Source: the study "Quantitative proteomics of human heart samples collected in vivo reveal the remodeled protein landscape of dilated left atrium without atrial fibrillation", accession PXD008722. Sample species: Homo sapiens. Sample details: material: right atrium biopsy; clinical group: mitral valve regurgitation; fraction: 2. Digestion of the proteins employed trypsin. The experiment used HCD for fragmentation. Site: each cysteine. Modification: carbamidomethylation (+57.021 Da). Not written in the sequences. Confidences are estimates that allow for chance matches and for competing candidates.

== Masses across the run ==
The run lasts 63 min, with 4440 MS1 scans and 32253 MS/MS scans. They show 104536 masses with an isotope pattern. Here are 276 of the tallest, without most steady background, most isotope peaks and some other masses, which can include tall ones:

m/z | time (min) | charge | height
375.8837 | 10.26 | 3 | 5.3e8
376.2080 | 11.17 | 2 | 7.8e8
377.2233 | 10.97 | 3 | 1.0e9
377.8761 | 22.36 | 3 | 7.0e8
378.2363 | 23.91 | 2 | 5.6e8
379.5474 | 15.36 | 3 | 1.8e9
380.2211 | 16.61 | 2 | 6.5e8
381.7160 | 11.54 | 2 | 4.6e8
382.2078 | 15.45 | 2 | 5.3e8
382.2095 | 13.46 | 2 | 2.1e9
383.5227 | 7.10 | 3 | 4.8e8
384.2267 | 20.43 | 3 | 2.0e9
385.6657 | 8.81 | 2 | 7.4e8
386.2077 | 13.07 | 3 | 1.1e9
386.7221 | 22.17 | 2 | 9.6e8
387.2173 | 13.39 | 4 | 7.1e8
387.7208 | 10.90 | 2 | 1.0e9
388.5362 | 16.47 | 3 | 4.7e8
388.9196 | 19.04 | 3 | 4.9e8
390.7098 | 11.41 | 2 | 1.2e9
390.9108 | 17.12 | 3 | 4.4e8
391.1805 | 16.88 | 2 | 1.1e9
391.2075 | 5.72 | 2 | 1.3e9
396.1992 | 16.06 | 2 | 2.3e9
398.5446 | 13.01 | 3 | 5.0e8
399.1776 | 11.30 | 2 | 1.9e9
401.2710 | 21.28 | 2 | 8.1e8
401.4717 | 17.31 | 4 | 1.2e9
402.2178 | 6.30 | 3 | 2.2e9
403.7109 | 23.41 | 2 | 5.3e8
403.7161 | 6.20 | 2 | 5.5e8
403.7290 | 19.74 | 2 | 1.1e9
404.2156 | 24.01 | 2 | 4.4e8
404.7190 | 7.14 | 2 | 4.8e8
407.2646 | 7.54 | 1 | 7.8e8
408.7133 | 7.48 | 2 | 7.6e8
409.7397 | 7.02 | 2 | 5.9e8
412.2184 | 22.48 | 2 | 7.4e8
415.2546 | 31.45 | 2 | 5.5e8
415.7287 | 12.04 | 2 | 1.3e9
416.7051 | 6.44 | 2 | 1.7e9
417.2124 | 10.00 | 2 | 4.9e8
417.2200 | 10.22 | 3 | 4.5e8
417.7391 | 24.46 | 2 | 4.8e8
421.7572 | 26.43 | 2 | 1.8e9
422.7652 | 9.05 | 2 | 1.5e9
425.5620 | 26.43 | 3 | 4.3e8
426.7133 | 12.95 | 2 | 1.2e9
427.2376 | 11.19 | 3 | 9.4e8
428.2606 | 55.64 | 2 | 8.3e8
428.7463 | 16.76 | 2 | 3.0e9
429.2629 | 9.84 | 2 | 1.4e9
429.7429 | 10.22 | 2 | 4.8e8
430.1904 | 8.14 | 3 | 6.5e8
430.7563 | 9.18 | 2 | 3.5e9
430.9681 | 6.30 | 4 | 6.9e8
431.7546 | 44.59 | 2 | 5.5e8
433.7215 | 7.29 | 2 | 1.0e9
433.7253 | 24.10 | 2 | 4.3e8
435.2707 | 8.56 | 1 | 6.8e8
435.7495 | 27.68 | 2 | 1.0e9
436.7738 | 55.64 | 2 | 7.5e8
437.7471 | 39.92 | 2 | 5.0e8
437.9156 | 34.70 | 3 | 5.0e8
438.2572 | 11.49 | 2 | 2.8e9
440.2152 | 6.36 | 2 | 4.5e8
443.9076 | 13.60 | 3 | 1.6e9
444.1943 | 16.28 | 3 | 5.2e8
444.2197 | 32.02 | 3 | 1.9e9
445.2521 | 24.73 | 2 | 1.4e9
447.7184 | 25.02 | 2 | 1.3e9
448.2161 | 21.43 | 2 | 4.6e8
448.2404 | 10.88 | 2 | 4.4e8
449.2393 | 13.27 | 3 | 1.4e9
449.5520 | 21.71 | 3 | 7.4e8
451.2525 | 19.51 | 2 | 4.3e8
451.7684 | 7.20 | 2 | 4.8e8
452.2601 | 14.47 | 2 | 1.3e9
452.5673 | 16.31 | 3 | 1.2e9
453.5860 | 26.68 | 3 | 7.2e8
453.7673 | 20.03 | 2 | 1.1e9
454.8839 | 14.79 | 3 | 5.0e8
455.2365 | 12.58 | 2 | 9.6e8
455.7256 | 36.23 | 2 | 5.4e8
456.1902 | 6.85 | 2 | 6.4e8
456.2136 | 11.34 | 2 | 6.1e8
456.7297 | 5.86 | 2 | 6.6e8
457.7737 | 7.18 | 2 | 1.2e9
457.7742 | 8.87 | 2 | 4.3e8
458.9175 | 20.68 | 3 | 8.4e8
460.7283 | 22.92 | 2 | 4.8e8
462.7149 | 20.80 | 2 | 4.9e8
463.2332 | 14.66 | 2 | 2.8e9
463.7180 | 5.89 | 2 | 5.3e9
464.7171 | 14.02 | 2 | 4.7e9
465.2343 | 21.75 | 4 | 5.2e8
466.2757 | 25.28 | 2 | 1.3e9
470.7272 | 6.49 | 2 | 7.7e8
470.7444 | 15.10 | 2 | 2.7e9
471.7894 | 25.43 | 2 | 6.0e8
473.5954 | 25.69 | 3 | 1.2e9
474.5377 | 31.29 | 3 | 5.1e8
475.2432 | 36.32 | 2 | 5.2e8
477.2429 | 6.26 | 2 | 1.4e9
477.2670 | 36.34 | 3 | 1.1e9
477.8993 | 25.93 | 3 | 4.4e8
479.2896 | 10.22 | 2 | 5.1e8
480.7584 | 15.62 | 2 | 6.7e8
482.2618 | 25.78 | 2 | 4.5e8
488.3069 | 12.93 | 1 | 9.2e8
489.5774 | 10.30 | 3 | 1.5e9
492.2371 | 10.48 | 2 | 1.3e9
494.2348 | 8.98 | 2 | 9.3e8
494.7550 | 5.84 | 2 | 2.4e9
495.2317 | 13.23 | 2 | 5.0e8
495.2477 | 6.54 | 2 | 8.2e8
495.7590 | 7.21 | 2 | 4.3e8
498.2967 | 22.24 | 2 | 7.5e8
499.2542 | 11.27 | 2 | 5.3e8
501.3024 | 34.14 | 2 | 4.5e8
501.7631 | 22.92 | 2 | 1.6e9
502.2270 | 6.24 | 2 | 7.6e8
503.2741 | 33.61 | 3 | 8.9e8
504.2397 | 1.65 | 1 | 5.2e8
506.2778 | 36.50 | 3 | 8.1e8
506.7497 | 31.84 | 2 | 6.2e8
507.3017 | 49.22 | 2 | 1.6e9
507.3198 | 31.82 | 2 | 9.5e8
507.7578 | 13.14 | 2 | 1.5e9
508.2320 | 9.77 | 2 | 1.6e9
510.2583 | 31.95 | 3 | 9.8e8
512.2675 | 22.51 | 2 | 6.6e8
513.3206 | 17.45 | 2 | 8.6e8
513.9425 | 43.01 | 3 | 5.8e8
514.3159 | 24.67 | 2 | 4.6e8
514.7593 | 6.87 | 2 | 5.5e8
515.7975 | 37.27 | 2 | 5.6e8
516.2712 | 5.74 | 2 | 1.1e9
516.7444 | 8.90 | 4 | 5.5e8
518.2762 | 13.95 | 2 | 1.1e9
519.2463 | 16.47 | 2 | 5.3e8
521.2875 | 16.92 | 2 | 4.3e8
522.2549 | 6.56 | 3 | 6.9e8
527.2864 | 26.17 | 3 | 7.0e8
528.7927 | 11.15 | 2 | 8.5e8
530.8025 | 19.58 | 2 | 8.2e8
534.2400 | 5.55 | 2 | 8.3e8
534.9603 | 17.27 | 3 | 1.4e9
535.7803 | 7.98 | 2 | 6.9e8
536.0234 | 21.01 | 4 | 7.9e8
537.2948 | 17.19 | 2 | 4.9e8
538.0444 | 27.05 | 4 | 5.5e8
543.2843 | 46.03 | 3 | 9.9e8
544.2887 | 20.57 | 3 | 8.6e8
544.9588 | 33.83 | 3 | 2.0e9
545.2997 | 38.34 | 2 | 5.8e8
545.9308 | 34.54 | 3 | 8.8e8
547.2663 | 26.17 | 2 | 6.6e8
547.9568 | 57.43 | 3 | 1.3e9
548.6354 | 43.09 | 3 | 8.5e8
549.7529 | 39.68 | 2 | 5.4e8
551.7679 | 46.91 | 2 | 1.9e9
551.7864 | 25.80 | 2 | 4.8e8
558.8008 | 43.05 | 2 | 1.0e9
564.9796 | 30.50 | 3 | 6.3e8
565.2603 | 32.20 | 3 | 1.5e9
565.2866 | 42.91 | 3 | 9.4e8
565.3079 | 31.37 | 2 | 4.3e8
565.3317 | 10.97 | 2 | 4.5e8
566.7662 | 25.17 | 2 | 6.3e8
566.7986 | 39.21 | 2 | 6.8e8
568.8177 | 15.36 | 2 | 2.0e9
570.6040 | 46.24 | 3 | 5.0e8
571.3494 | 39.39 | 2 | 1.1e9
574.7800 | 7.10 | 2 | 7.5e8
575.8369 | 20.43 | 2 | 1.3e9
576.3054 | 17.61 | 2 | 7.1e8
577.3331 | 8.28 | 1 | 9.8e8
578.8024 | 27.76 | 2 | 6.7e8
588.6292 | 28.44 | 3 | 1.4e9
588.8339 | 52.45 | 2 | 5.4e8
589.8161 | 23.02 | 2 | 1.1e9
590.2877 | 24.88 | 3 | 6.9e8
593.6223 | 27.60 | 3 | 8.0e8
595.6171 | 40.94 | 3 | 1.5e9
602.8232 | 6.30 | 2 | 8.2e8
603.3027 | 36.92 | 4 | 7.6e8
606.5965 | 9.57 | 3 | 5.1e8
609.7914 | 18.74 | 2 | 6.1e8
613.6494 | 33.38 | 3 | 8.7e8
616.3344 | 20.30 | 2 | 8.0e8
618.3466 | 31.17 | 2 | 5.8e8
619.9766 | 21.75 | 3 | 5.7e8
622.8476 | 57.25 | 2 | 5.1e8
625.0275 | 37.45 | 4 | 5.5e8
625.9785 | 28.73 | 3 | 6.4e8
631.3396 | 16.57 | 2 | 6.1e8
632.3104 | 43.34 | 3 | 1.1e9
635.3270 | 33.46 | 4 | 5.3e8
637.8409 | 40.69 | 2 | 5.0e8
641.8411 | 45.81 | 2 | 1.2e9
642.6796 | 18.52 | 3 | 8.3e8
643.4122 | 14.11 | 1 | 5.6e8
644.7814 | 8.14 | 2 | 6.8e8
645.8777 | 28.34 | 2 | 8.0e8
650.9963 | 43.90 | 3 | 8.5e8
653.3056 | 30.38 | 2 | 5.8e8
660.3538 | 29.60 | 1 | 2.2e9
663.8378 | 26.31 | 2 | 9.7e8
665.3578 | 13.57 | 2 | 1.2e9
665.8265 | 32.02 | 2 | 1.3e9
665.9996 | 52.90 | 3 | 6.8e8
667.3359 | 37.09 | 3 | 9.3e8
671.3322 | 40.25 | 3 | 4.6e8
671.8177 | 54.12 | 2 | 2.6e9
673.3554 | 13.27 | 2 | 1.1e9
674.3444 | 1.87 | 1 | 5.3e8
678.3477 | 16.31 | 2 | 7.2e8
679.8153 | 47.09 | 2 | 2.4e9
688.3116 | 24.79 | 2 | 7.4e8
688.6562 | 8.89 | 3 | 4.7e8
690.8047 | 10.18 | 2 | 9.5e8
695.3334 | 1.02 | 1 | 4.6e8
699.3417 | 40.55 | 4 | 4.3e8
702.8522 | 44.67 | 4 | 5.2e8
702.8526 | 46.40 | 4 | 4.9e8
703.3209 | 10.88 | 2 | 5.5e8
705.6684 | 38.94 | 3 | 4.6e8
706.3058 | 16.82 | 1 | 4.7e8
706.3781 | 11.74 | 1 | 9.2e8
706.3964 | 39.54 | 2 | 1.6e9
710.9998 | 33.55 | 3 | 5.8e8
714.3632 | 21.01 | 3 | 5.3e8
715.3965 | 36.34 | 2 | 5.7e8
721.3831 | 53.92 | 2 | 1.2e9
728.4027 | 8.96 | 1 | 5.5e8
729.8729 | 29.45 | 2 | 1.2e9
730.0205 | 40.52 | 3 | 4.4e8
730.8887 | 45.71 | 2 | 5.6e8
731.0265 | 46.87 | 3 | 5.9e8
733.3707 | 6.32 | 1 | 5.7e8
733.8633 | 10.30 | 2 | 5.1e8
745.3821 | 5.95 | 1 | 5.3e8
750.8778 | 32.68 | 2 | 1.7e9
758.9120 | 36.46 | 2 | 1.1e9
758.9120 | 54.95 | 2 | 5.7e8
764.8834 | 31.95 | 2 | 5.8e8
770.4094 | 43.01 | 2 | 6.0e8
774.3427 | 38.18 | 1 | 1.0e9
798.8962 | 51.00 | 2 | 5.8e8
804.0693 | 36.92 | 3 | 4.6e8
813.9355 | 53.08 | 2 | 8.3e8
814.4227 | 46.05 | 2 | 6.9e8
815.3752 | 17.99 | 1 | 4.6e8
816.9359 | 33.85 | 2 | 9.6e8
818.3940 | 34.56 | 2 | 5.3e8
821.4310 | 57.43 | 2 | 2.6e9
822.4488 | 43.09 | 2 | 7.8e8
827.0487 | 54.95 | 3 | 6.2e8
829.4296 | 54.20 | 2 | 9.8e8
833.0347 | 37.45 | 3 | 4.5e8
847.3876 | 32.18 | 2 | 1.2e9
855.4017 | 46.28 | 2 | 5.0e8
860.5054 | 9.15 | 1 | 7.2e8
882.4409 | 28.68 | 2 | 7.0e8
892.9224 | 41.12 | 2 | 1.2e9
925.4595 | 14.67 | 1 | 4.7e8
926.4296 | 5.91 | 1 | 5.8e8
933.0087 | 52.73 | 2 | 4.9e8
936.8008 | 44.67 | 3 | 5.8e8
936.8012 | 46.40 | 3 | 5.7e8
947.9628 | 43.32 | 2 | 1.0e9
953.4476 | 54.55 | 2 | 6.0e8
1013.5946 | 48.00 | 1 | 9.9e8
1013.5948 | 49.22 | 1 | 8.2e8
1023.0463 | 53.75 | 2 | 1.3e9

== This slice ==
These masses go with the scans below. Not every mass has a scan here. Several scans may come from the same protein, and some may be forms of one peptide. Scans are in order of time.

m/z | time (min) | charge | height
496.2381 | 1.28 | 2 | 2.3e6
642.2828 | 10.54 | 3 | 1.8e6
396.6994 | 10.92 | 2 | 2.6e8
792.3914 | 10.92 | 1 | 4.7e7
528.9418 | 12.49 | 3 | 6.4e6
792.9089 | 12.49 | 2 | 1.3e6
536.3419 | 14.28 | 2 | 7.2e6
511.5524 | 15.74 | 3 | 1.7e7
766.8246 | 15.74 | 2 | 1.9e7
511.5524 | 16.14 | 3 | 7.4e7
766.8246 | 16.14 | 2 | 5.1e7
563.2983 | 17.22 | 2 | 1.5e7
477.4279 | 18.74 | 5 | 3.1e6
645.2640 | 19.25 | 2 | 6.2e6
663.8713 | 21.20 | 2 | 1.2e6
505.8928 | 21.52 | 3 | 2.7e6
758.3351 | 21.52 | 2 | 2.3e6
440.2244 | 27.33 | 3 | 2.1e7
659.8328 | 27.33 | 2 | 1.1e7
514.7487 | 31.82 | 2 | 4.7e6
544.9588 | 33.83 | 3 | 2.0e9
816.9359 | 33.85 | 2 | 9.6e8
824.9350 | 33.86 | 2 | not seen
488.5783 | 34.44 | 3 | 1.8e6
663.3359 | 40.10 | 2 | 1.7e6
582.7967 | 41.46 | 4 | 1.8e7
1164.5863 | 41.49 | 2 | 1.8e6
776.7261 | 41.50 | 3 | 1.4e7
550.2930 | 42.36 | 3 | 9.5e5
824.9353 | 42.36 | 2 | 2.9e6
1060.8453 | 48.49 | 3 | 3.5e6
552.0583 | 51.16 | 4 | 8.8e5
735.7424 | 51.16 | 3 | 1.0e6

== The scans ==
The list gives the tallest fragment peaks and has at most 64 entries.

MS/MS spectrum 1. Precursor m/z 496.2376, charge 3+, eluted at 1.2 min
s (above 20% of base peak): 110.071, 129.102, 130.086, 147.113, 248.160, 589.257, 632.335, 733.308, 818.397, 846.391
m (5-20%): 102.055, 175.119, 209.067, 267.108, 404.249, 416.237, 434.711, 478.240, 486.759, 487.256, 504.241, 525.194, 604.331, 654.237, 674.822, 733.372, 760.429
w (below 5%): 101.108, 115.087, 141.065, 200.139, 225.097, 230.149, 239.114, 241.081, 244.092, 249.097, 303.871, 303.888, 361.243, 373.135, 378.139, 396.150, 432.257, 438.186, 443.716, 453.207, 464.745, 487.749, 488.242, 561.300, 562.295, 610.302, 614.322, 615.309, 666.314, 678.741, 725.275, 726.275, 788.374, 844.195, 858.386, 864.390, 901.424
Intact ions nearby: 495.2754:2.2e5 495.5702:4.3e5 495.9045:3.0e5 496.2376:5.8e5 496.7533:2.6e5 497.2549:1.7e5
Call: HEEEEAKAEREK picked at isotope +2 [99%]
Peak assignments: imm K 101.108, imm E 102.055, imm H 110.071, y1-H2O 129.102, y1-NH3 130.086, y1 147.113, a2 239.114, b2-H2O 249.097, b2 267.108, b3-H2O 378.139, b3 396.150, y7++ 416.237, y3 432.257, b4 525.194, y4 561.300, y5-H2O 614.322, y5-NH3 615.309, y5 632.335, b5 654.237, b6 725.275, b6 M+1 726.275, y6 760.429

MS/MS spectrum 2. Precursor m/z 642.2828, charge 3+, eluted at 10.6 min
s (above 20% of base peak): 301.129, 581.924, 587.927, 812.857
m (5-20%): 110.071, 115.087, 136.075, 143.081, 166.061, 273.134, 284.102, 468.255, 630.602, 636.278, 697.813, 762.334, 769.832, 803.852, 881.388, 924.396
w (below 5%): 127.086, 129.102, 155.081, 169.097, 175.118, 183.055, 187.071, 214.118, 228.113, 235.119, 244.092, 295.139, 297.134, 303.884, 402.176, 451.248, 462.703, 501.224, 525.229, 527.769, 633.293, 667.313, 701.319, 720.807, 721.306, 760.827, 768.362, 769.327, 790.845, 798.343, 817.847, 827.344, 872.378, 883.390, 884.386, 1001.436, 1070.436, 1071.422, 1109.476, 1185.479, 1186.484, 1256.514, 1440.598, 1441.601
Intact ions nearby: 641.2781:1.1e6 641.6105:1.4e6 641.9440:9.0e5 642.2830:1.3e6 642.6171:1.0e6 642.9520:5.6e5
Call: YHTEERGQPCSQNYR [99%]
Peak assignments: imm H 110.071, imm Y 136.075, y1 175.118, a2 273.134, b2 301.129, b3 402.176, y7++ 462.703, b8++ 501.224, y14+++ 587.927, y10++ 633.293, p-H2O+++ 636.278, y5 667.313, y11++ 697.813, y12++ 762.334, b6-H2O 798.343, y13-H2O++ 803.852, y13++ 812.857, y6 827.344, y14-H2O++ 872.378, y14++ 881.388, y7 924.396, b8 1001.436, y9 1109.476

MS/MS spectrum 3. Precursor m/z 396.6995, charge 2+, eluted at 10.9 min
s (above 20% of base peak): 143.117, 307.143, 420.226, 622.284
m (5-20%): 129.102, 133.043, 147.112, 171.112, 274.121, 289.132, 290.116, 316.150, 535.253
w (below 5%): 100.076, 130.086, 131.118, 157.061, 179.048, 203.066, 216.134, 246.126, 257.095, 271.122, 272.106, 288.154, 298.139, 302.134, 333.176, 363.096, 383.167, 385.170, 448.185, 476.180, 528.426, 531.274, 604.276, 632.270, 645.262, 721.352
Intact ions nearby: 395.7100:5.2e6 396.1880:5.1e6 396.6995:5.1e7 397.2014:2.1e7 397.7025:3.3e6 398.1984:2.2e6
Call: AVSDICK [99%]
Peak assignments: y1-H2O 129.102, y1-NH3 130.086, imm C(cam) 133.043, a2 143.117, y1 147.112, b2 171.112, int. SD 203.066, int. IC-CO 246.126, int. IC 274.121, y2-H2O 289.132, y2-NH3 290.116, int. SDI-H2O 298.139, int. VSD 302.134, y2 307.143, int. SDI 316.150, y3 420.226, int. SDIC 476.180, y4 535.253, y5-H2O 604.276, y5 622.284, y6 721.352

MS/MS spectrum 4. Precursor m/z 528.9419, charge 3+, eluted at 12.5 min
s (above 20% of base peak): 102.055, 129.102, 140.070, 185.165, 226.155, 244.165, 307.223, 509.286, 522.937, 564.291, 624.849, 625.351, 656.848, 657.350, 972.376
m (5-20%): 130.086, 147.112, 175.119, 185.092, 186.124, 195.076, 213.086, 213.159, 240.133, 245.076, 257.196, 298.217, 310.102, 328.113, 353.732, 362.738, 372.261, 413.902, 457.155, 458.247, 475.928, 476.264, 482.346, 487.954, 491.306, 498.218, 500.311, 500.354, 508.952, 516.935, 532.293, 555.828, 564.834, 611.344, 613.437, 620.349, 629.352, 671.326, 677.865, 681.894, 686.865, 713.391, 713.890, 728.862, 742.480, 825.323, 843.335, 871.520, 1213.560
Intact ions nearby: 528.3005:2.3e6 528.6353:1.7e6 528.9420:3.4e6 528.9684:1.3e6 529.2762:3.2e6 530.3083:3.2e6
Call: [-17.0265]-QTDEEKEELKKPK [99%]
Peak assignments: imm E 102.055, y1-H2O 129.102, y1-NH3 130.086, y1 147.112, a2 185.092, b2-H2O 195.076, b2 213.086, y2-H2O 226.155, y2 244.165, int. DE 245.076, int. KK 257.196, y5++ 307.223, b3-H2O 310.102, b3 328.113, y6-H2O++ 362.738, y3 372.261, b4 457.155, y11+++ 458.247, y4-H2O 482.346, y8-H2O++ 491.306, y8++ 500.311, y4 500.354, p-H2O+++ 522.937, y9-H2O++ 555.828, y9++ 564.834, y5 613.437, y10-H2O++ 620.349, y10++ 629.352, b11++ 671.326, y11-H2O++ 677.865, y11++ 686.865, y6 742.480, b7-H2O 825.323, b7 843.335, y7 871.520, b8 972.376, b10 1213.560

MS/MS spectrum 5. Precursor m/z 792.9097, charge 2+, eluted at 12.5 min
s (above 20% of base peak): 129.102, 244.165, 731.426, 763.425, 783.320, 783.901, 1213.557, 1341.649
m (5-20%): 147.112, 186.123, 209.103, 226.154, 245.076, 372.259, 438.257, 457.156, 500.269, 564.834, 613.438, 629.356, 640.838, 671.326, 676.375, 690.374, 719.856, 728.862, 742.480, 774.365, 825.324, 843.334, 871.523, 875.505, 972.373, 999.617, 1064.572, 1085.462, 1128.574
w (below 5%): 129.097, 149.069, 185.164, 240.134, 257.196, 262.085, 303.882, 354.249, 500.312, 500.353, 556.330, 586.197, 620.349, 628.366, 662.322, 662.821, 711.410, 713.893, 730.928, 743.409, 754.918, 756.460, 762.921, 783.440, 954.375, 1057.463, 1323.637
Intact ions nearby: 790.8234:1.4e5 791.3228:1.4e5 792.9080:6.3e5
The same neutral mass as scan 4, in a different charge state and at about the same time. The peaks in common include scan 4's y3, y4, y5, y6, y7, y8++, y9++ and y10++.
Call: [-17.0265]-QTDEEKEELKKPK [99%]
Peak assignments: y1-H2O 129.102, y1 147.112, y2-H2O 226.154, y2 244.165, int. DE 245.076, int. KK 257.196, y3-H2O 354.249, y3 372.259, b4 457.156, int. KEEL 500.269, y8++ 500.312, y4 500.353, y9++ 564.834, b5 586.197, y5 613.438, y10-H2O++ 620.349, y10++ 629.356, b11-H2O++ 662.322, b11-NH3++ 662.821, b11++ 671.326, b12++ 719.856, y6 742.480, p-H2O++ 783.901, b7-H2O 825.324, b7 843.334, y7 871.523, b8 972.373, y8 999.617, a9 1057.463, b9 1085.462, b10 1213.557, b11-H2O 1323.637, b11 1341.649

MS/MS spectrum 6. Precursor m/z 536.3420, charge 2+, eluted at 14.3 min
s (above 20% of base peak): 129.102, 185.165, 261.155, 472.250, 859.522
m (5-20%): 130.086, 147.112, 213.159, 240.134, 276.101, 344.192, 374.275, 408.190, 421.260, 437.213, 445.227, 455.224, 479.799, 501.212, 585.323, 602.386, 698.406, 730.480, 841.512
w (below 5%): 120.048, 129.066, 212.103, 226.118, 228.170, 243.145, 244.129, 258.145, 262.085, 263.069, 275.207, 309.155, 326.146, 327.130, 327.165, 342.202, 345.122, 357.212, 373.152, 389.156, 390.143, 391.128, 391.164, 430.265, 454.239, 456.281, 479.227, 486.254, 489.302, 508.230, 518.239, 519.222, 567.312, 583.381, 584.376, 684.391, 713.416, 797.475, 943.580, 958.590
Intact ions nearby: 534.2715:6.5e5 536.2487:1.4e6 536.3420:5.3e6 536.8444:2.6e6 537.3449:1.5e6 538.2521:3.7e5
Call: LVEKLDVKK [99%]
Peak assignments: y1-H2O 129.102, y1-NH3 130.086, y1 147.112, a2 185.165, b2 213.159, y2 275.207, b3 342.202, int. VEK 357.212, y3 374.275, y7-H2O++ 421.260, y7++ 430.265, int. KLDV 456.281, y8++ 479.799, int. EKLD 486.254, y4 489.302, b5 583.381, y5-H2O 584.376, y5 602.386, b6 698.406, y6 730.480, b7 797.475, y7-H2O 841.512, y7 859.522, y8 958.590

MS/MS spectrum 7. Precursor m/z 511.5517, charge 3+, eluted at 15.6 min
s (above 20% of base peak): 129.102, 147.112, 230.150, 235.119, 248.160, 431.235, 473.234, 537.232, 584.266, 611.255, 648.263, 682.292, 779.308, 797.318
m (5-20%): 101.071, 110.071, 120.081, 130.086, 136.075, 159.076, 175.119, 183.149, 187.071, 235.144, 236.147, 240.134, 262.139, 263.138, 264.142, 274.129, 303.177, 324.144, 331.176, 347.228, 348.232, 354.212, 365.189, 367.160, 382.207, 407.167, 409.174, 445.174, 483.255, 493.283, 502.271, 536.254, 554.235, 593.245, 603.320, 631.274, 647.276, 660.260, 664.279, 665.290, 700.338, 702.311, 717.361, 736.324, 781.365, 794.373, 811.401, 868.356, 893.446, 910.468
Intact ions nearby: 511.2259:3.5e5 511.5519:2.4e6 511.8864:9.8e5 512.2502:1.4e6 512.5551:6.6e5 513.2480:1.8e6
Call: HPGDFGADAQGAM[+15.9949]N[+0.9840]K [99%]
Peak assignments: imm Q 101.071, imm H 110.071, imm F 120.081, y1-H2O 129.102, y1-NH3 130.086, y1 147.112, b2 235.119, y2 262.139, a3 264.142, b3-H2O 274.129, b4 407.167, y3 409.174, y5-CH4SO 473.234, y5 537.232, b5 554.235, b6-H2O 593.245, b6 611.255, y6-NH3 648.263, b7-H2O 664.279, y6 665.290, b7 682.292, y7 736.324, b8-H2O 779.308, b8 797.318, b9 868.356

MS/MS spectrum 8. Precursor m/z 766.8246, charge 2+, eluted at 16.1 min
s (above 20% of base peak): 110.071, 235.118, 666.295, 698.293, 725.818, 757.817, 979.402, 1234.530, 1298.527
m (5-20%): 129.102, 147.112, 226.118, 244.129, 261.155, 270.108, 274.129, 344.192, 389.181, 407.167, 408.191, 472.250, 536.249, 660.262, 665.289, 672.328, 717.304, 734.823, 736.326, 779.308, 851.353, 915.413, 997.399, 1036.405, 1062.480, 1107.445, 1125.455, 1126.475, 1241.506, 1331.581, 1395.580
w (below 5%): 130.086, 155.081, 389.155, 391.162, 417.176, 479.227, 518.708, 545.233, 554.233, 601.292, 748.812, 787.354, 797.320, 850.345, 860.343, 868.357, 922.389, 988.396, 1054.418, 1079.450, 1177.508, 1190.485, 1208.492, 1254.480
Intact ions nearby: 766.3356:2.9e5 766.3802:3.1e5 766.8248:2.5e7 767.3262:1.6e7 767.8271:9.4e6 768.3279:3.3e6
Same neutral mass as scan 7, at another charge. A modification may sit on another residue here, which would move the fragments between the two sites. Shared peaks include that scan's b2, b4, b5, b8, b9, y1, y6 and y7.
Call: HPGDFGADAQ[+0.9840]GAM[+15.9949]NK [99%]
Peak assignments: imm H 110.071, y1-H2O 129.102, y1-NH3 130.086, y1 147.112, int. PG 155.081, b2 235.118, y2-NH3 244.129, y2 261.155, int. PGD 270.108, b3-H2O 274.129, y3-CH4SO 344.192, b4-H2O 389.155, y3-NH3 391.162, b4 407.167, y3 408.191, y8-H2O++ 417.176, y5-CH4SO 472.250, y4 479.227, b11-H2O++ 518.708, y5 536.249, int. PGDFGA 545.233, b5 554.233, y6-CH4SO 601.292, y6 665.289, y14-CH4SO++ 666.295, y7-CH4SO 672.328, y14++ 698.293, p-CH4SO++ 734.823, y7 736.326, p-H2O++ 757.817, b8-H2O 779.308, y8-CH4SO 787.354, b8 797.320, b9-H2O 850.345, y8 851.353, b9 868.357, y10-CH4SO 915.413, y9 922.389, y10 979.402, b10 997.399, b11-H2O 1036.405, b11 1054.418, y11-CH4SO 1062.480, b12-H2O 1107.445, b12 1125.455, y11 1126.475, y12-CH4SO 1177.508, b13-CH4SO 1208.492, y13-CH4SO 1234.530, y12 1241.506, b13-H2O 1254.480, y13 1298.527, y14-CH4SO 1331.581, y14 1395.580

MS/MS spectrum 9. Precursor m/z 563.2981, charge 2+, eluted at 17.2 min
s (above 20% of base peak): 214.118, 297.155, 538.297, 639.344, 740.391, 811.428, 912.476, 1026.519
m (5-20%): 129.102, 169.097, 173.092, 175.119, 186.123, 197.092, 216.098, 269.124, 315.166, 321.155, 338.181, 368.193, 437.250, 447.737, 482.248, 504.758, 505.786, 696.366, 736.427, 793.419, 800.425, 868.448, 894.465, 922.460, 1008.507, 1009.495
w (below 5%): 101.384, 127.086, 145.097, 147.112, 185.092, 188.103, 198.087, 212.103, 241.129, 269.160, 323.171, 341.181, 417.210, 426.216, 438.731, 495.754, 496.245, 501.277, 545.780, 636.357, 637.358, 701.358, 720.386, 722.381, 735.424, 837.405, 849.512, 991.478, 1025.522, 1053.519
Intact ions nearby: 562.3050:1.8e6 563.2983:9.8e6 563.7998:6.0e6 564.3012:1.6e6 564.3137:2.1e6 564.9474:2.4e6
Call: VNTATTTVYR [99%]
Peak assignments: int. TA-CO 145.097, int. TA 173.092, y1 175.119, a2 186.123, int. NT-CO 188.103, b2-NH3 197.092, int. NT-H2O 198.087, b2 214.118, int. NT 216.098, b3-H2O 297.155, b3 315.166, y2-NH3 321.155, y2 338.181, b4-H2O 368.193, y3 437.250, y8-H2O++ 447.737, y9-H2O++ 504.758, y4 538.297, y5 639.344, y6-H2O 722.381, y6 740.391, y7-H2O 793.419, y7 811.428, y8-H2O 894.465, y8 912.476, y9-H2O 1008.507, y9-NH3 1009.495, y9 1026.519

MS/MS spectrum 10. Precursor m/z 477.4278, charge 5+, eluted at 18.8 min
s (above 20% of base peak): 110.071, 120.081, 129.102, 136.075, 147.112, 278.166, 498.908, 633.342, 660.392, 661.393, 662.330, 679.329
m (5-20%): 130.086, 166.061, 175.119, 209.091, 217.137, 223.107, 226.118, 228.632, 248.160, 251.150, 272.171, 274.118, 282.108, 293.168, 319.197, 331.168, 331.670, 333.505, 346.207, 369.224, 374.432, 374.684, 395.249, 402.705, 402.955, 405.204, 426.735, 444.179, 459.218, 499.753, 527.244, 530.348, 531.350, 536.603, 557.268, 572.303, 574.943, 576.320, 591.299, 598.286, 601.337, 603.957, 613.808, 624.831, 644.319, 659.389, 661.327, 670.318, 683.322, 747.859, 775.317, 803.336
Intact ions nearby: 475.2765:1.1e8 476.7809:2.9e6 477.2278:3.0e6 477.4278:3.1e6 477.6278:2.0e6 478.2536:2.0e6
Call: NDKNTSDIHMIDGDRDVHATK picked at isotope +1 [99%]
Peak assignments: imm H 110.071, y1-H2O 129.102, y1-NH3 130.086, y1 147.112, y4++ 228.632, y2 248.160, y5++ 278.166, y3 319.197, y9+++ 333.505, int. DGDR 444.179, int. DKNT 459.218, y13+++ 498.908, y9++ 499.753, y14+++ 536.603, y10++ 557.268, y15+++ 574.943, y16+++ 603.957, y11++ 613.808, y12-H2O++ 670.318, y12++ 679.329, y13++ 747.859, b7 775.317

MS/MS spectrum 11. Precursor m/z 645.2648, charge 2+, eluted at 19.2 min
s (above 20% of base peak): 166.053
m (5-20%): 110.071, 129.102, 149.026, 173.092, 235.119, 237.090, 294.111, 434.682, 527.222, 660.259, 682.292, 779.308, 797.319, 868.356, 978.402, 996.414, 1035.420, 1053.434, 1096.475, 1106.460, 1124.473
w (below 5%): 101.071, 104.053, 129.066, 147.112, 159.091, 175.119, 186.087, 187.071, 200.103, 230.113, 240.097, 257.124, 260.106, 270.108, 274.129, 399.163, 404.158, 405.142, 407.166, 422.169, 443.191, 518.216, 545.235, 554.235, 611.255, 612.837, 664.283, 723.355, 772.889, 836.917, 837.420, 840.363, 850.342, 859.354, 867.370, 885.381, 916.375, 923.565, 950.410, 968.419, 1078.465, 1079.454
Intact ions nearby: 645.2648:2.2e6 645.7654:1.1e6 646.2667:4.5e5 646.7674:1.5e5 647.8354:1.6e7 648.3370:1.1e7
Relative to scan 7, the neutral mass is about 243.12 Da lighter. Shared peaks include that scan's b2, b4, b5, b6, b7, b8 and b9. Moved by the same mass: scan 7's y3 to 166.053 (y1 here), y5 to 294.111 (y3 here), y6 to 422.169 (y4 here).
Call: HPGDFGADAQGAM[+15.9949] [99%]
Peak assignments: imm Q 101.071, imm M 104.053, imm H 110.071, int. GA 129.066, y1 166.053, y2-CH4SO 173.092, int. QG 186.087, int. AD 187.071, int. AQ 200.103, y3-CH4SO 230.113, b2 235.119, y2 237.090, int. AQG 257.124, int. PGD 270.108, b3-H2O 274.129, y3 294.111, b8++ 399.163, y4-H2O 404.158, y4-NH3 405.142, b4 407.166, y4 422.169, b9++ 434.682, b11-H2O++ 518.216, b11++ 527.222, int. PGDFGA 545.235, b5 554.235, b6 611.255, b7-H2O 664.283, b7 682.292, b8-H2O 779.308, b8 797.319, a9 840.363, b9-H2O 850.342, b9 868.356, a10 968.419, b10-H2O 978.402, b10 996.414, b11-H2O 1035.420, b11 1053.434, a12 1096.475, b12-H2O 1106.460, b12 1124.473

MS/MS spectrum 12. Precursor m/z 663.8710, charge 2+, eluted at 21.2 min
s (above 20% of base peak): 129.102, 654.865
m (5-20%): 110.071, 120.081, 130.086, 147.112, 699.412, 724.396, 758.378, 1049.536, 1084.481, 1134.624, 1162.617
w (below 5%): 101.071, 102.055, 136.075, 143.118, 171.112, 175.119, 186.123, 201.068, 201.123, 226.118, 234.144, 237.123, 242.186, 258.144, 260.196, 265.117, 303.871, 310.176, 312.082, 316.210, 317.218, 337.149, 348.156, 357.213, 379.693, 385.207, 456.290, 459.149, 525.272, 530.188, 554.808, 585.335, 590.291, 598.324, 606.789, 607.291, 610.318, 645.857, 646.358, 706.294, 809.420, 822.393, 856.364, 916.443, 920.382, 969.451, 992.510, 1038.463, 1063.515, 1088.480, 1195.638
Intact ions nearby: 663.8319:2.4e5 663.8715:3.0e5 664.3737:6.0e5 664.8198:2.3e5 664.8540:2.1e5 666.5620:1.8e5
Call: no reliable match

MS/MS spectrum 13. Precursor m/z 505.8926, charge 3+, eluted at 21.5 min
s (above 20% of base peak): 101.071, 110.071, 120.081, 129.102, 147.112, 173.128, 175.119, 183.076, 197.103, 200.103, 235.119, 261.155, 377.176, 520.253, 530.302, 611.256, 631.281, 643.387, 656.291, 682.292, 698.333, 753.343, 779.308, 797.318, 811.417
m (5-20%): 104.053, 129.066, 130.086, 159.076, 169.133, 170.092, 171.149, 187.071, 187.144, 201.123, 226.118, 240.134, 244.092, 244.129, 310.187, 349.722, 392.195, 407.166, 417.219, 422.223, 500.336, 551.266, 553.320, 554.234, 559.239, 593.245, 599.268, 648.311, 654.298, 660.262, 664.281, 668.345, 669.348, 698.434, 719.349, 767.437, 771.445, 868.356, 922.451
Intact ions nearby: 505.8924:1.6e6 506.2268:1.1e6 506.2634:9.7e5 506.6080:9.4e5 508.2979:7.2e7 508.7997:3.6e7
Relative to scan 7, this peptide measures about 16.98 Da lighter. Shared peaks include that scan's b2, b4, b5, b6, b7, b8, b9 and y1. Moved by the same mass: that scan's y3 to 392.195, y5 to 520.253, y6 to 648.311, y7 to 719.349.
Call: HPGDFGADAQGAMNK [99%]
Peak assignments: imm Q 101.071, imm M 104.053, imm H 110.071, imm F 120.081, int. GA 129.066, y1-H2O 129.102, y1-NH3 130.086, y1 147.112, int. AD-CO 159.076, int. AD 187.071, int. AQ 200.103, b2 235.119, int. GAD 244.092, y2-NH3 244.129, y2 261.155, y3 392.195, b4 407.166, y5 520.253, b5 554.234, b6-H2O 593.245, b6 611.256, y6-NH3 631.281, y6 648.311, a7 654.298, b7-H2O 664.281, b7 682.292, y7 719.349, b8-H2O 779.308, b8 797.318, b9 868.356

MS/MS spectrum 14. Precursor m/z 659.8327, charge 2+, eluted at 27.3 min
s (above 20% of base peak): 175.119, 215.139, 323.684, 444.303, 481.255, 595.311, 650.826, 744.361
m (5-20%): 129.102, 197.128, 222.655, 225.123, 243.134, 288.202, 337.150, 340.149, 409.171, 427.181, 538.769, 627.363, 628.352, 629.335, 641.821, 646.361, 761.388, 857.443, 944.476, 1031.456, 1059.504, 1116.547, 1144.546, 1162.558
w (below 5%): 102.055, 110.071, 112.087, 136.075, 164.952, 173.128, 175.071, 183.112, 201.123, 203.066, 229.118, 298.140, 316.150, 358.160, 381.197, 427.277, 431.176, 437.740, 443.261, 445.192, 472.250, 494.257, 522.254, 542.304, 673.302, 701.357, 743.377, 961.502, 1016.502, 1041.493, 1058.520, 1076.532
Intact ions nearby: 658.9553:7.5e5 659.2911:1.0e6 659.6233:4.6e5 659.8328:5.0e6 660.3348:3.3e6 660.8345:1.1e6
Call: ELDSLN[+0.9840]SDRLR [99%]
Peak assignments: a1 102.055, imm R-NH3 112.087, int. SL-CO 173.128, int. DS-CO 175.071, y1 175.119, int. SL-H2O 183.112, int. SL 201.123, int. DS 203.066, a2 215.139, b2-H2O 225.123, int. LD 229.118, b2 243.134, y2 288.202, int. LDS-H2O 298.140, int. LDS 316.150, y5++ 323.684, b3-H2O 340.149, b3 358.160, y6++ 381.197, b4-H2O 427.181, y3-NH3 427.277, int. DSLN[+0.9840] 431.176, y7++ 437.740, y3 444.303, b4 445.192, y8-H2O++ 472.250, y8++ 481.255, y9++ 538.769, y4-NH3 542.304, y10++ 595.311, y5-H2O 628.352, y5-NH3 629.335, y5 646.361, p-H2O++ 650.826, b6 673.302, y6-H2O 743.377, y6-NH3 744.361, y6 761.388, y7-NH3 857.443, y8-NH3 944.476, y8 961.502, b9 1031.456, y9-H2O 1058.520, y9-NH3 1059.504, y9 1076.532, a10 1116.547, b10 1144.546

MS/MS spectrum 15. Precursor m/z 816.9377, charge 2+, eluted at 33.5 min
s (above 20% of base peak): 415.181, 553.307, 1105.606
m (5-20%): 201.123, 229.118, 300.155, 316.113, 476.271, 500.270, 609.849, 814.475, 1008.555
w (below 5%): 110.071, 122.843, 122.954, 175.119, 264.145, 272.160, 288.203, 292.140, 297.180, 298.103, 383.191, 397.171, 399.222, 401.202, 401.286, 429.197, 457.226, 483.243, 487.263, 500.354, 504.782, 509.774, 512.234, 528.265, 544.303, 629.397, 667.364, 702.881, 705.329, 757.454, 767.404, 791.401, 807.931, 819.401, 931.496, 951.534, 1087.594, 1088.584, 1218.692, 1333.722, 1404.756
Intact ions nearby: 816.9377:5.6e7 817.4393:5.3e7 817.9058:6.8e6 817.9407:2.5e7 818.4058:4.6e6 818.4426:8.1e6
Call: VEADIPGHGQEVLIR [99%]
Peak assignments: imm H 110.071, y1 175.119, a2 201.123, b2 229.118, a3 272.160, y2 288.203, int. PGH 292.140, int. EAD-H2O 298.103, b3 300.155, int. EAD 316.113, int. DIPG 383.191, b4-H2O 397.171, y3 401.286, b4 415.181, int. EADI 429.197, y8++ 476.271, a5 500.270, y4 500.354, y9++ 504.782, b5 528.265, y10-H2O++ 544.303, y10++ 553.307, y11++ 609.849, y5 629.397, y12++ 667.364, y13++ 702.881, y6 757.454, y14++ 767.404, a8 791.401, p-H2O++ 807.931, y7 814.475, b8 819.401, y8 951.534, y9 1008.555, y10-H2O 1087.594, y10-NH3 1088.584, y10 1105.606, y11 1218.692, y12 1333.722, y13 1404.756

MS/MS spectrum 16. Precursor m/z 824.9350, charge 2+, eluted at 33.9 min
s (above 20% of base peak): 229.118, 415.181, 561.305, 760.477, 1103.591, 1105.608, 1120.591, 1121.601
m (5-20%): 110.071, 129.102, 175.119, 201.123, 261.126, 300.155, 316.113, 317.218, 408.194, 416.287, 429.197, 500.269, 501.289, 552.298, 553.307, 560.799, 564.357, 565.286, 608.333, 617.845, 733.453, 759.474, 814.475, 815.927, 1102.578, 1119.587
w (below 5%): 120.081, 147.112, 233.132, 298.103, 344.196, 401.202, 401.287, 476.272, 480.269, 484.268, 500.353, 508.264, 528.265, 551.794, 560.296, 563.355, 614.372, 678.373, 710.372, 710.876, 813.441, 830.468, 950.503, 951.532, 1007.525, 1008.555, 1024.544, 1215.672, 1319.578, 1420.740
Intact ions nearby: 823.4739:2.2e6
Against scan 15, this peptide measures about 15.99 Da heavier. Recurring here: that scan's b5, y1, y3, y4, y7, y8, y8++ and y9. Moved by the same mass, divided by the ion's charge: scan 15's y10 to 1121.601, y10++ to 561.305, y11++ to 617.845, y13 to 1420.740, y13++ to 710.876.
Call: VEADIP[+15.9949]GHGQEVLIR [70%]
Peak assignments: imm H 110.071, y1 175.119, a2 201.123, b2 229.118, int. EAD-H2O 298.103, b3 300.155, int. EAD 316.113, y3 401.287, b4 415.181, int. EADI 429.197, y8++ 476.272, a5 500.269, y4 500.353, b5 528.265, y10-H2O++ 552.298, y10++ 561.305, y11++ 617.845, y13++ 710.876, y7 814.475, p-H2O++ 815.927, y8 951.532, y9 1008.555, y10-H2O 1103.591, y10 1121.601, y13 1420.740

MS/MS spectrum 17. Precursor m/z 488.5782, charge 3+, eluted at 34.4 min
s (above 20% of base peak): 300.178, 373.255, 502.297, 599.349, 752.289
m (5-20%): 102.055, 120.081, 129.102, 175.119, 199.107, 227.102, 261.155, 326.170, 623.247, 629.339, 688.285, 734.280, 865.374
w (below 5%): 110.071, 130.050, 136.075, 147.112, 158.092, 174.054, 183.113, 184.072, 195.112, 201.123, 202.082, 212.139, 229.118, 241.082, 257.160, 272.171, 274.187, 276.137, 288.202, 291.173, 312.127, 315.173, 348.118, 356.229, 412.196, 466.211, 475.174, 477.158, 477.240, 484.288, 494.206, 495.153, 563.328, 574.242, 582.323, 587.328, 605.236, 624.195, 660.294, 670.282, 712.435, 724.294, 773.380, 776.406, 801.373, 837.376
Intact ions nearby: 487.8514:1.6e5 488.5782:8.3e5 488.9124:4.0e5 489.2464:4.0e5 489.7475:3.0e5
Call: KM[+15.9949]W[+31.9898]EELPEVVR [90%]
Peak assignments: imm E 102.055, y1-NH3 158.092, y1 175.119, int. PE-CO 199.107, int. EV-CO 201.123, b2-CH4SO 212.139, int. PE 227.102, int. EV 229.118, y2-NH3 257.160, y2 274.187, b2 276.137, y5-H2O++ 291.173, y5++ 300.178, b4++ 312.127, int. PEV 326.170, int. W[+31.9898]E 348.118, y3-NH3 356.229, y3 373.255, a3 466.211, int. W[+31.9898]EE 477.158, y4-H2O 484.288, b3 494.206, int. M[+15.9949]W[+31.9898]E 495.153, y4 502.297, y5-NH3 582.323, y5 599.349, b4-H2O 605.236, b4 623.247, int. M[+15.9949]W[+31.9898]EE 624.195, y6 712.435, a5 724.294, b5-H2O 734.280, b5 752.289, b6-CH4SO 801.373, a6 837.376, b6 865.374

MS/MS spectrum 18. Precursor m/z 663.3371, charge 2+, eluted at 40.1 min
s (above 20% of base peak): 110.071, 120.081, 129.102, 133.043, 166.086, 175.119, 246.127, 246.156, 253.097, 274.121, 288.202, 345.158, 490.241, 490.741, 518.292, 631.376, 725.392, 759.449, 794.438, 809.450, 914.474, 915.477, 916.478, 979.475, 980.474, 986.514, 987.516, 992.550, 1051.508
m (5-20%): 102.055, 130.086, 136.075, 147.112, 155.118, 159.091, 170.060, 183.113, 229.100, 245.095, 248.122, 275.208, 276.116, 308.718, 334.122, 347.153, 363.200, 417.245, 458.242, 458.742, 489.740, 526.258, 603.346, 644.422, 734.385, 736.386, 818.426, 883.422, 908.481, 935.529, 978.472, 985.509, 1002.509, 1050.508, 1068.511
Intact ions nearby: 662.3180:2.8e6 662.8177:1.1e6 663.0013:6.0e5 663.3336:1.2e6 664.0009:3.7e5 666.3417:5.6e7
Call: WM[+15.9949]GPIPPAVN[+0.9840]AR [50%]; alternatively W[+15.9949]MGPIPPAVN[+0.9840]AR [10%]
Same sequence; the site is what is uncertain.
Peak assignments (top candidate): imm W 159.091, y1 175.119, y2 246.156, b2 334.122, y7++ 363.200, y7 725.392, y9 935.529, y10 992.550

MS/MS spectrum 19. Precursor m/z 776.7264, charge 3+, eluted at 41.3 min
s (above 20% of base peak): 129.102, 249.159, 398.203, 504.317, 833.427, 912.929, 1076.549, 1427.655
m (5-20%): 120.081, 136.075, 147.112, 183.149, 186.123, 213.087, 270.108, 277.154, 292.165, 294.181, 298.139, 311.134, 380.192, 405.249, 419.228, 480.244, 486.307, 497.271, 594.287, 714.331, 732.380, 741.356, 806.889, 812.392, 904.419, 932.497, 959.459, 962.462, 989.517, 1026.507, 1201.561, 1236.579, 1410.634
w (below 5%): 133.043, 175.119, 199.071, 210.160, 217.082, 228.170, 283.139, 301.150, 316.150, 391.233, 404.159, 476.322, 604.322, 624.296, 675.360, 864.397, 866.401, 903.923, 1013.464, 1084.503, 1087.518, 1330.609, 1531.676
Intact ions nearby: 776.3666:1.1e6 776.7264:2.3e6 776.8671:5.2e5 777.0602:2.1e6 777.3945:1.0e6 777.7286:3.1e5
Call: LYKVPDGKPENQFAFNGEFK [99%]
Peak assignments: imm F 120.081, y1-H2O 129.102, imm Y 136.075, y1 147.112, int. GK 186.123, int. PD 213.087, int. KV 228.170, a2 249.159, int. PDG 270.108, b2 277.154, int. YK 292.165, y2 294.181, int. DGK 301.150, int. YKV 391.233, int. PDGK 398.203, b3 405.249, a4 476.322, y4 480.244, b4-H2O 486.307, b4 504.317, y5 594.287, int. PDGKPE 624.296, y12++ 714.331, y6 741.356, y14++ 806.889, y7 812.392, y15++ 864.397, y16-H2O++ 903.923, y16-NH3++ 904.419, y16++ 912.929, y8 959.459, y17++ 962.462, y18++ 1026.507, y9 1087.518, y10 1201.561, y11 1330.609, y12-NH3 1410.634, y12 1427.655
Probable second peptide in the scan: DTVCSGVTGAMNLAR (2+, m/z 776.37): y1 175.119, b2 217.082, b3 316.150, y5 604.322, y6 675.360, y7 732.380, y8 833.427, y9 932.497, y10 989.517, y11 1076.549, y12 1236.579

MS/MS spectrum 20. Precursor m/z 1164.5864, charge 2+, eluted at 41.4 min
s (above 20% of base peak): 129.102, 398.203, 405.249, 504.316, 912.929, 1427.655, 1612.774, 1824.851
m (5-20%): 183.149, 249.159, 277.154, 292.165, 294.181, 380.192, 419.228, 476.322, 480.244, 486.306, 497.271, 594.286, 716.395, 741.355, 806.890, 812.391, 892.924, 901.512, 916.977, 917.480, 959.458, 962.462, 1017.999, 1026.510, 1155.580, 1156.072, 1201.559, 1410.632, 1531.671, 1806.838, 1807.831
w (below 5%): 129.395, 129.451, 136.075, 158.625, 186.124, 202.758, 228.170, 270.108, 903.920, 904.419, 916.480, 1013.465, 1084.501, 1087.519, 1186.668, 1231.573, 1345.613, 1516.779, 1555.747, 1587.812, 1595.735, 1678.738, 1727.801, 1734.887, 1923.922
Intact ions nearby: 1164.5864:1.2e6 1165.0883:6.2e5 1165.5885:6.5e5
Same neutral mass as scan 19, at another charge and at about the same time. Shared peaks include that scan's y8, y9, y10, y12, y14++, y16++, y17++ and y18++.
Call: LYKVPDGKPENQFAFNGEFK [99%]
Peak assignments: y1-H2O 129.102, imm Y 136.075, int. GK 186.124, int. KV 228.170, a2 249.159, int. PDG 270.108, b2 277.154, int. YK 292.165, y2 294.181, int. PDGK 398.203, b3 405.249, a4 476.322, y4 480.244, b4-H2O 486.306, b4 504.316, y5 594.286, b6 716.395, y6 741.355, y14++ 806.890, y7 812.391, b8 901.512, y16-H2O++ 903.920, y16-NH3++ 904.419, y16++ 912.929, y8 959.458, y17++ 962.462, b18++ 1017.999, y18++ 1026.510, y9 1087.519, p-H2O++ 1155.580, p-NH3++ 1156.072, y10 1201.559, y12-NH3 1410.632, y12 1427.655, b13 1516.779, y13 1555.747, b14 1587.812, y14-NH3 1595.735, y14 1612.774, y15 1727.801, b15 1734.887, y16-H2O 1806.838, y16-NH3 1807.831, y16 1824.851, y17 1923.922

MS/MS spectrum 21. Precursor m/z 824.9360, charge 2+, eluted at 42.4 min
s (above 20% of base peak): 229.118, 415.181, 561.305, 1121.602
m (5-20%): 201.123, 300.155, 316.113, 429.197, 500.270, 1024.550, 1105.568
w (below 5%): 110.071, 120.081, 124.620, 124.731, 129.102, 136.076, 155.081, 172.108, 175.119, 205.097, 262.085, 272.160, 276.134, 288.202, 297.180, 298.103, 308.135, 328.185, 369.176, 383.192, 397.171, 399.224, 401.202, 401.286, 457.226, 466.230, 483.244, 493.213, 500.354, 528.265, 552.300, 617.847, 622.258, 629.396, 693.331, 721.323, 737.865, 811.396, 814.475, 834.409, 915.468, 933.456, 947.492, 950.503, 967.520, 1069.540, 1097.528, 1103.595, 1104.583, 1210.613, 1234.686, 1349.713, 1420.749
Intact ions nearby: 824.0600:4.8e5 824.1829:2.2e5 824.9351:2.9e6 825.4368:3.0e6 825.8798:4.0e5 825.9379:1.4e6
Relative to scan 15, the neutral mass is about 16.00 Da heavier. Recurring here: scan 15's b4, b5, y1, y2, y3, y4, y5 and y7. Shifted by that mass, divided by the ion's charge: scan 15's y8 to 967.520, y9 to 1024.550, y10 to 1121.602, y10++ to 561.305, y11 to 1234.686.
Call: VEADIPGH[+15.9949]GQEVLIR [85%]
Peak assignments: imm H 110.071, int. PG 155.081, y1 175.119, a2 201.123, b2 229.118, a3 272.160, y2 288.202, int. EAD-H2O 298.103, b3 300.155, int. PGH[+15.9949] 308.135, int. EAD 316.113, int. DIPG 383.192, b4-H2O 397.171, y7-NH3++ 399.224, y3 401.286, b4 415.181, int. EADI 429.197, int. PGH[+15.9949]GQ 493.213, a5 500.270, y4 500.354, b5 528.265, y10-H2O++ 552.300, y10++ 561.305, y11++ 617.847, int. PGH[+15.9949]GQE 622.258, y5 629.396, y7 814.475, y8-NH3 950.503, y8 967.520, y9 1024.550, y10-H2O 1103.595, y10-NH3 1104.583, y10 1121.602, y11 1234.686, y12 1349.713, y13 1420.749

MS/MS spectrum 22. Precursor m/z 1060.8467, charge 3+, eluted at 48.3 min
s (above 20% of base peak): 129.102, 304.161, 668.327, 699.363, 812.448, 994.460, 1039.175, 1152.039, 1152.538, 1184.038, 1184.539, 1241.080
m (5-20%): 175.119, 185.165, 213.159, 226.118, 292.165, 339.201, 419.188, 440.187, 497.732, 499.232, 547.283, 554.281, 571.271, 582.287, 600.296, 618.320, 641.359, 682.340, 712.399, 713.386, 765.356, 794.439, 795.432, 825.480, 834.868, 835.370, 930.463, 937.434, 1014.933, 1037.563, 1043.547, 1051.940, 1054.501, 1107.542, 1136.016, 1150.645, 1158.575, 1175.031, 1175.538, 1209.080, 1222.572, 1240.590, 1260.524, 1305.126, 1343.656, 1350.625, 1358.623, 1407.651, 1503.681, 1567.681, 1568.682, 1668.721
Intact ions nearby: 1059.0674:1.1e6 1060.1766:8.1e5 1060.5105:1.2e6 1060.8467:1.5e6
Call: VLEDNKLPGAICSLTCGGADIGTAM[+15.9949]AKDER picked at isotope +2 [99%]
Peak assignments: y1 175.119, a2 185.165, b2 213.159, int. PGA 226.118, y2 304.161, int. LPGA 339.201, y3 419.188, y9++ 497.732, int. PGAIC 499.232, y4 547.283, y10++ 554.281, b5 571.271, y5 618.320, b6-NH3 682.340, b6 699.363, y6 765.356, b7-H2O 794.439, b7 812.448, y16++ 834.868, y16++ M+1 835.370, y9-CH4SO 930.463, y8 937.434, y9 994.460, y19++ 1014.933, b10 1037.563, y10-CH4SO 1043.547, p-NH3+++ 1054.501, y10 1107.542, b11 1150.645, y23-CH4SO++ 1152.039, y23-CH4SO++ M+1 1152.538, y11-CH4SO 1158.575, y23-H2O++ 1175.031, y23-H2O++ M+1 1175.538, y23++ 1184.038, y23++ M+1 1184.539, y11 1222.572, y24++ 1240.590, y14-CH4SO 1343.656, y13 1350.625, y14 1407.651, y15-CH4SO 1503.681, y15 1567.681, y15 M+1 1568.682, y16 1668.721

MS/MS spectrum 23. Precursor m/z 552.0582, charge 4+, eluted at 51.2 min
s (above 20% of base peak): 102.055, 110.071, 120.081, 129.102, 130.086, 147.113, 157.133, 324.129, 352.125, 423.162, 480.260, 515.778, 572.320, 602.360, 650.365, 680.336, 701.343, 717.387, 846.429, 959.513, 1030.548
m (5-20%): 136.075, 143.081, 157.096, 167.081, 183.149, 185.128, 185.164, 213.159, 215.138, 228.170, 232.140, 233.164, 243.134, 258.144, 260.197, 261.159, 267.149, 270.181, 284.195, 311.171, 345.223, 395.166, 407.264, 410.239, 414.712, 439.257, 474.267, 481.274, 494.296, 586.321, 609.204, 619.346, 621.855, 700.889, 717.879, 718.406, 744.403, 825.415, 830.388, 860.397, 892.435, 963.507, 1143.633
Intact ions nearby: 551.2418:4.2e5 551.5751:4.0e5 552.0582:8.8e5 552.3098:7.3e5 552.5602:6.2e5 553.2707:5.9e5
Call: VKLFTESTGVLALEDKELGR [99%]
Peak assignments: imm E 102.055, imm F 120.081, int. GV-CO 129.102, int. GV 157.096, int. LA-CO 157.133, int. LA 185.128, int. VL-CO 185.164, int. VL 213.159, int. LE-CO 215.138, b2 228.170, y2 232.140, int. LF-CO 233.164, int. LE 243.134, int. KE 258.144, int. LF 261.159, int. GVL 270.181, int. VLA 284.195, y3 345.223, y7-H2O++ 414.712, y4 474.267, y8++ 480.260, y9++ 515.778, y10++ 572.320, y5 602.360, y11++ 621.855, y12++ 650.365, y13++ 700.889, y6 717.387, b6 718.406, y14++ 744.403, y7 846.429, y8 959.513, b9 963.507, y9 1030.548, y10 1143.633

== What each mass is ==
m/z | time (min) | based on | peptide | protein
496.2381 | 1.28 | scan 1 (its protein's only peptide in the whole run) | HEEEEAKAEREK picked at isotope +2 | PSMA4 (rests on one peptide)
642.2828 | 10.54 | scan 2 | YHTEERGQPCSQNYR | PPA2
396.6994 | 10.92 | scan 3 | AVSDICK | FERMT2 (or a close relative)
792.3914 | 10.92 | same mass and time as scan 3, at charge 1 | AVSDICK | FERMT2 (or a close relative)
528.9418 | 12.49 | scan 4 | [-17.0265]-QTDEEKEELKKPK | AEBP1
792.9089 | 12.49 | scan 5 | [-17.0265]-QTDEEKEELKKPK | AEBP1
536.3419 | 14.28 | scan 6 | LVEKLDVKK | FERMT2
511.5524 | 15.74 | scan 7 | HPGDFGADAQGAM[+15.9949]N[+0.9840]K | MB
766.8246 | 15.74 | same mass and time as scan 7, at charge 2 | HPGDFGADAQGAM[+15.9949]N[+0.9840]K | MB
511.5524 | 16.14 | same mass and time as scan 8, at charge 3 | HPGDFGADAQ[+0.9840]GAM[+15.9949]NK | MB
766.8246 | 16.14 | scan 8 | HPGDFGADAQ[+0.9840]GAM[+15.9949]NK | MB
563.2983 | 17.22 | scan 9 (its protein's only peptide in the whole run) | VNTATTTVYR | TARS3 (rests on one peptide)
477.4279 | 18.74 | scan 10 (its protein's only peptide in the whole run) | NDKNTSDIHMIDGDRDVHATK picked at isotope +1 | SCN7A (rests on one peptide)
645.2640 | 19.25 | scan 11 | HPGDFGADAQGAM[+15.9949] | MB
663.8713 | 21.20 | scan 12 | no label | -
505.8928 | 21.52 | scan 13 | HPGDFGADAQGAMNK | MB
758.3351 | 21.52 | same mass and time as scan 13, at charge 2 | HPGDFGADAQGAMNK | MB
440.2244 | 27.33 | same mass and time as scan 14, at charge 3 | ELDSLN[+0.9840]SDRLR | BDH1
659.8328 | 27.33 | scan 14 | ELDSLN[+0.9840]SDRLR | BDH1
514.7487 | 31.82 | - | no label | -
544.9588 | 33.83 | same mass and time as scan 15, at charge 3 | VEADIPGHGQEVLIR | MB
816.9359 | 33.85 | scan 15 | VEADIPGHGQEVLIR | MB
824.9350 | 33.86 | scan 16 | VEADIP[+15.9949]GHGQEVLIR (uncertain) | MB, if the peptide is right
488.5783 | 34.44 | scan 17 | KM[+15.9949]W[+31.9898]EELPEVVR | BDH1
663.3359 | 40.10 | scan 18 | WM[+15.9949]GPIPPAVN[+0.9840]AR (uncertain) | GSTK1, if the peptide is right
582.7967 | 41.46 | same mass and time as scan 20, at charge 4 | LYKVPDGKPENQFAFNGEFK | PPA2
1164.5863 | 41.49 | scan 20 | LYKVPDGKPENQFAFNGEFK | PPA2
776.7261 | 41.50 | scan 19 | LYKVPDGKPENQFAFNGEFK | PPA2
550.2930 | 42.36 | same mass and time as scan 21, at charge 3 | VEADIPGH[+15.9949]GQEVLIR | MB
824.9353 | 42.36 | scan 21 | VEADIPGH[+15.9949]GQEVLIR | MB
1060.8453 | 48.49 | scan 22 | VLEDNKLPGAICSLTCGGADIGTAM[+15.9949]AKDER picked at isotope +2 | ALDH7A1
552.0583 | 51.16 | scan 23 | VKLFTESTGVLALEDKELGR | CADPS (or a close relative)
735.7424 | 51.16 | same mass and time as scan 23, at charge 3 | VKLFTESTGVLALEDKELGR | CADPS (or a close relative)

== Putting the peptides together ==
- Scans 2, 19 and 20: 2 peptides of Inorganic pyrophosphatase 2, mitochondrial (PPA2, Q9H2U2). These scans cover residues 35-49 and 240-259 of its 334 residues.
- Scans 3 and 6: 2 peptides of Fermitin family homolog 2 (FERMT2, Q96AC1). These scans cover residues 48-56 and 122-128 of its 680 residues. 1 of the peptides could also come from a close relative.
- Scans 7, 8, 11, 13, 15 and 21: 3 peptides of Myoglobin (MB, P02144). These scans cover residues 18-32 and 120-134 of its 154 residues. Scan 16 may belong here too.
- Scans 14 and 17: 2 peptides of D-beta-hydroxybutyrate dehydrogenase, mitochondrial (BDH1, Q02338). These scans cover residues 98-108 and 259-269 of its 343 residues.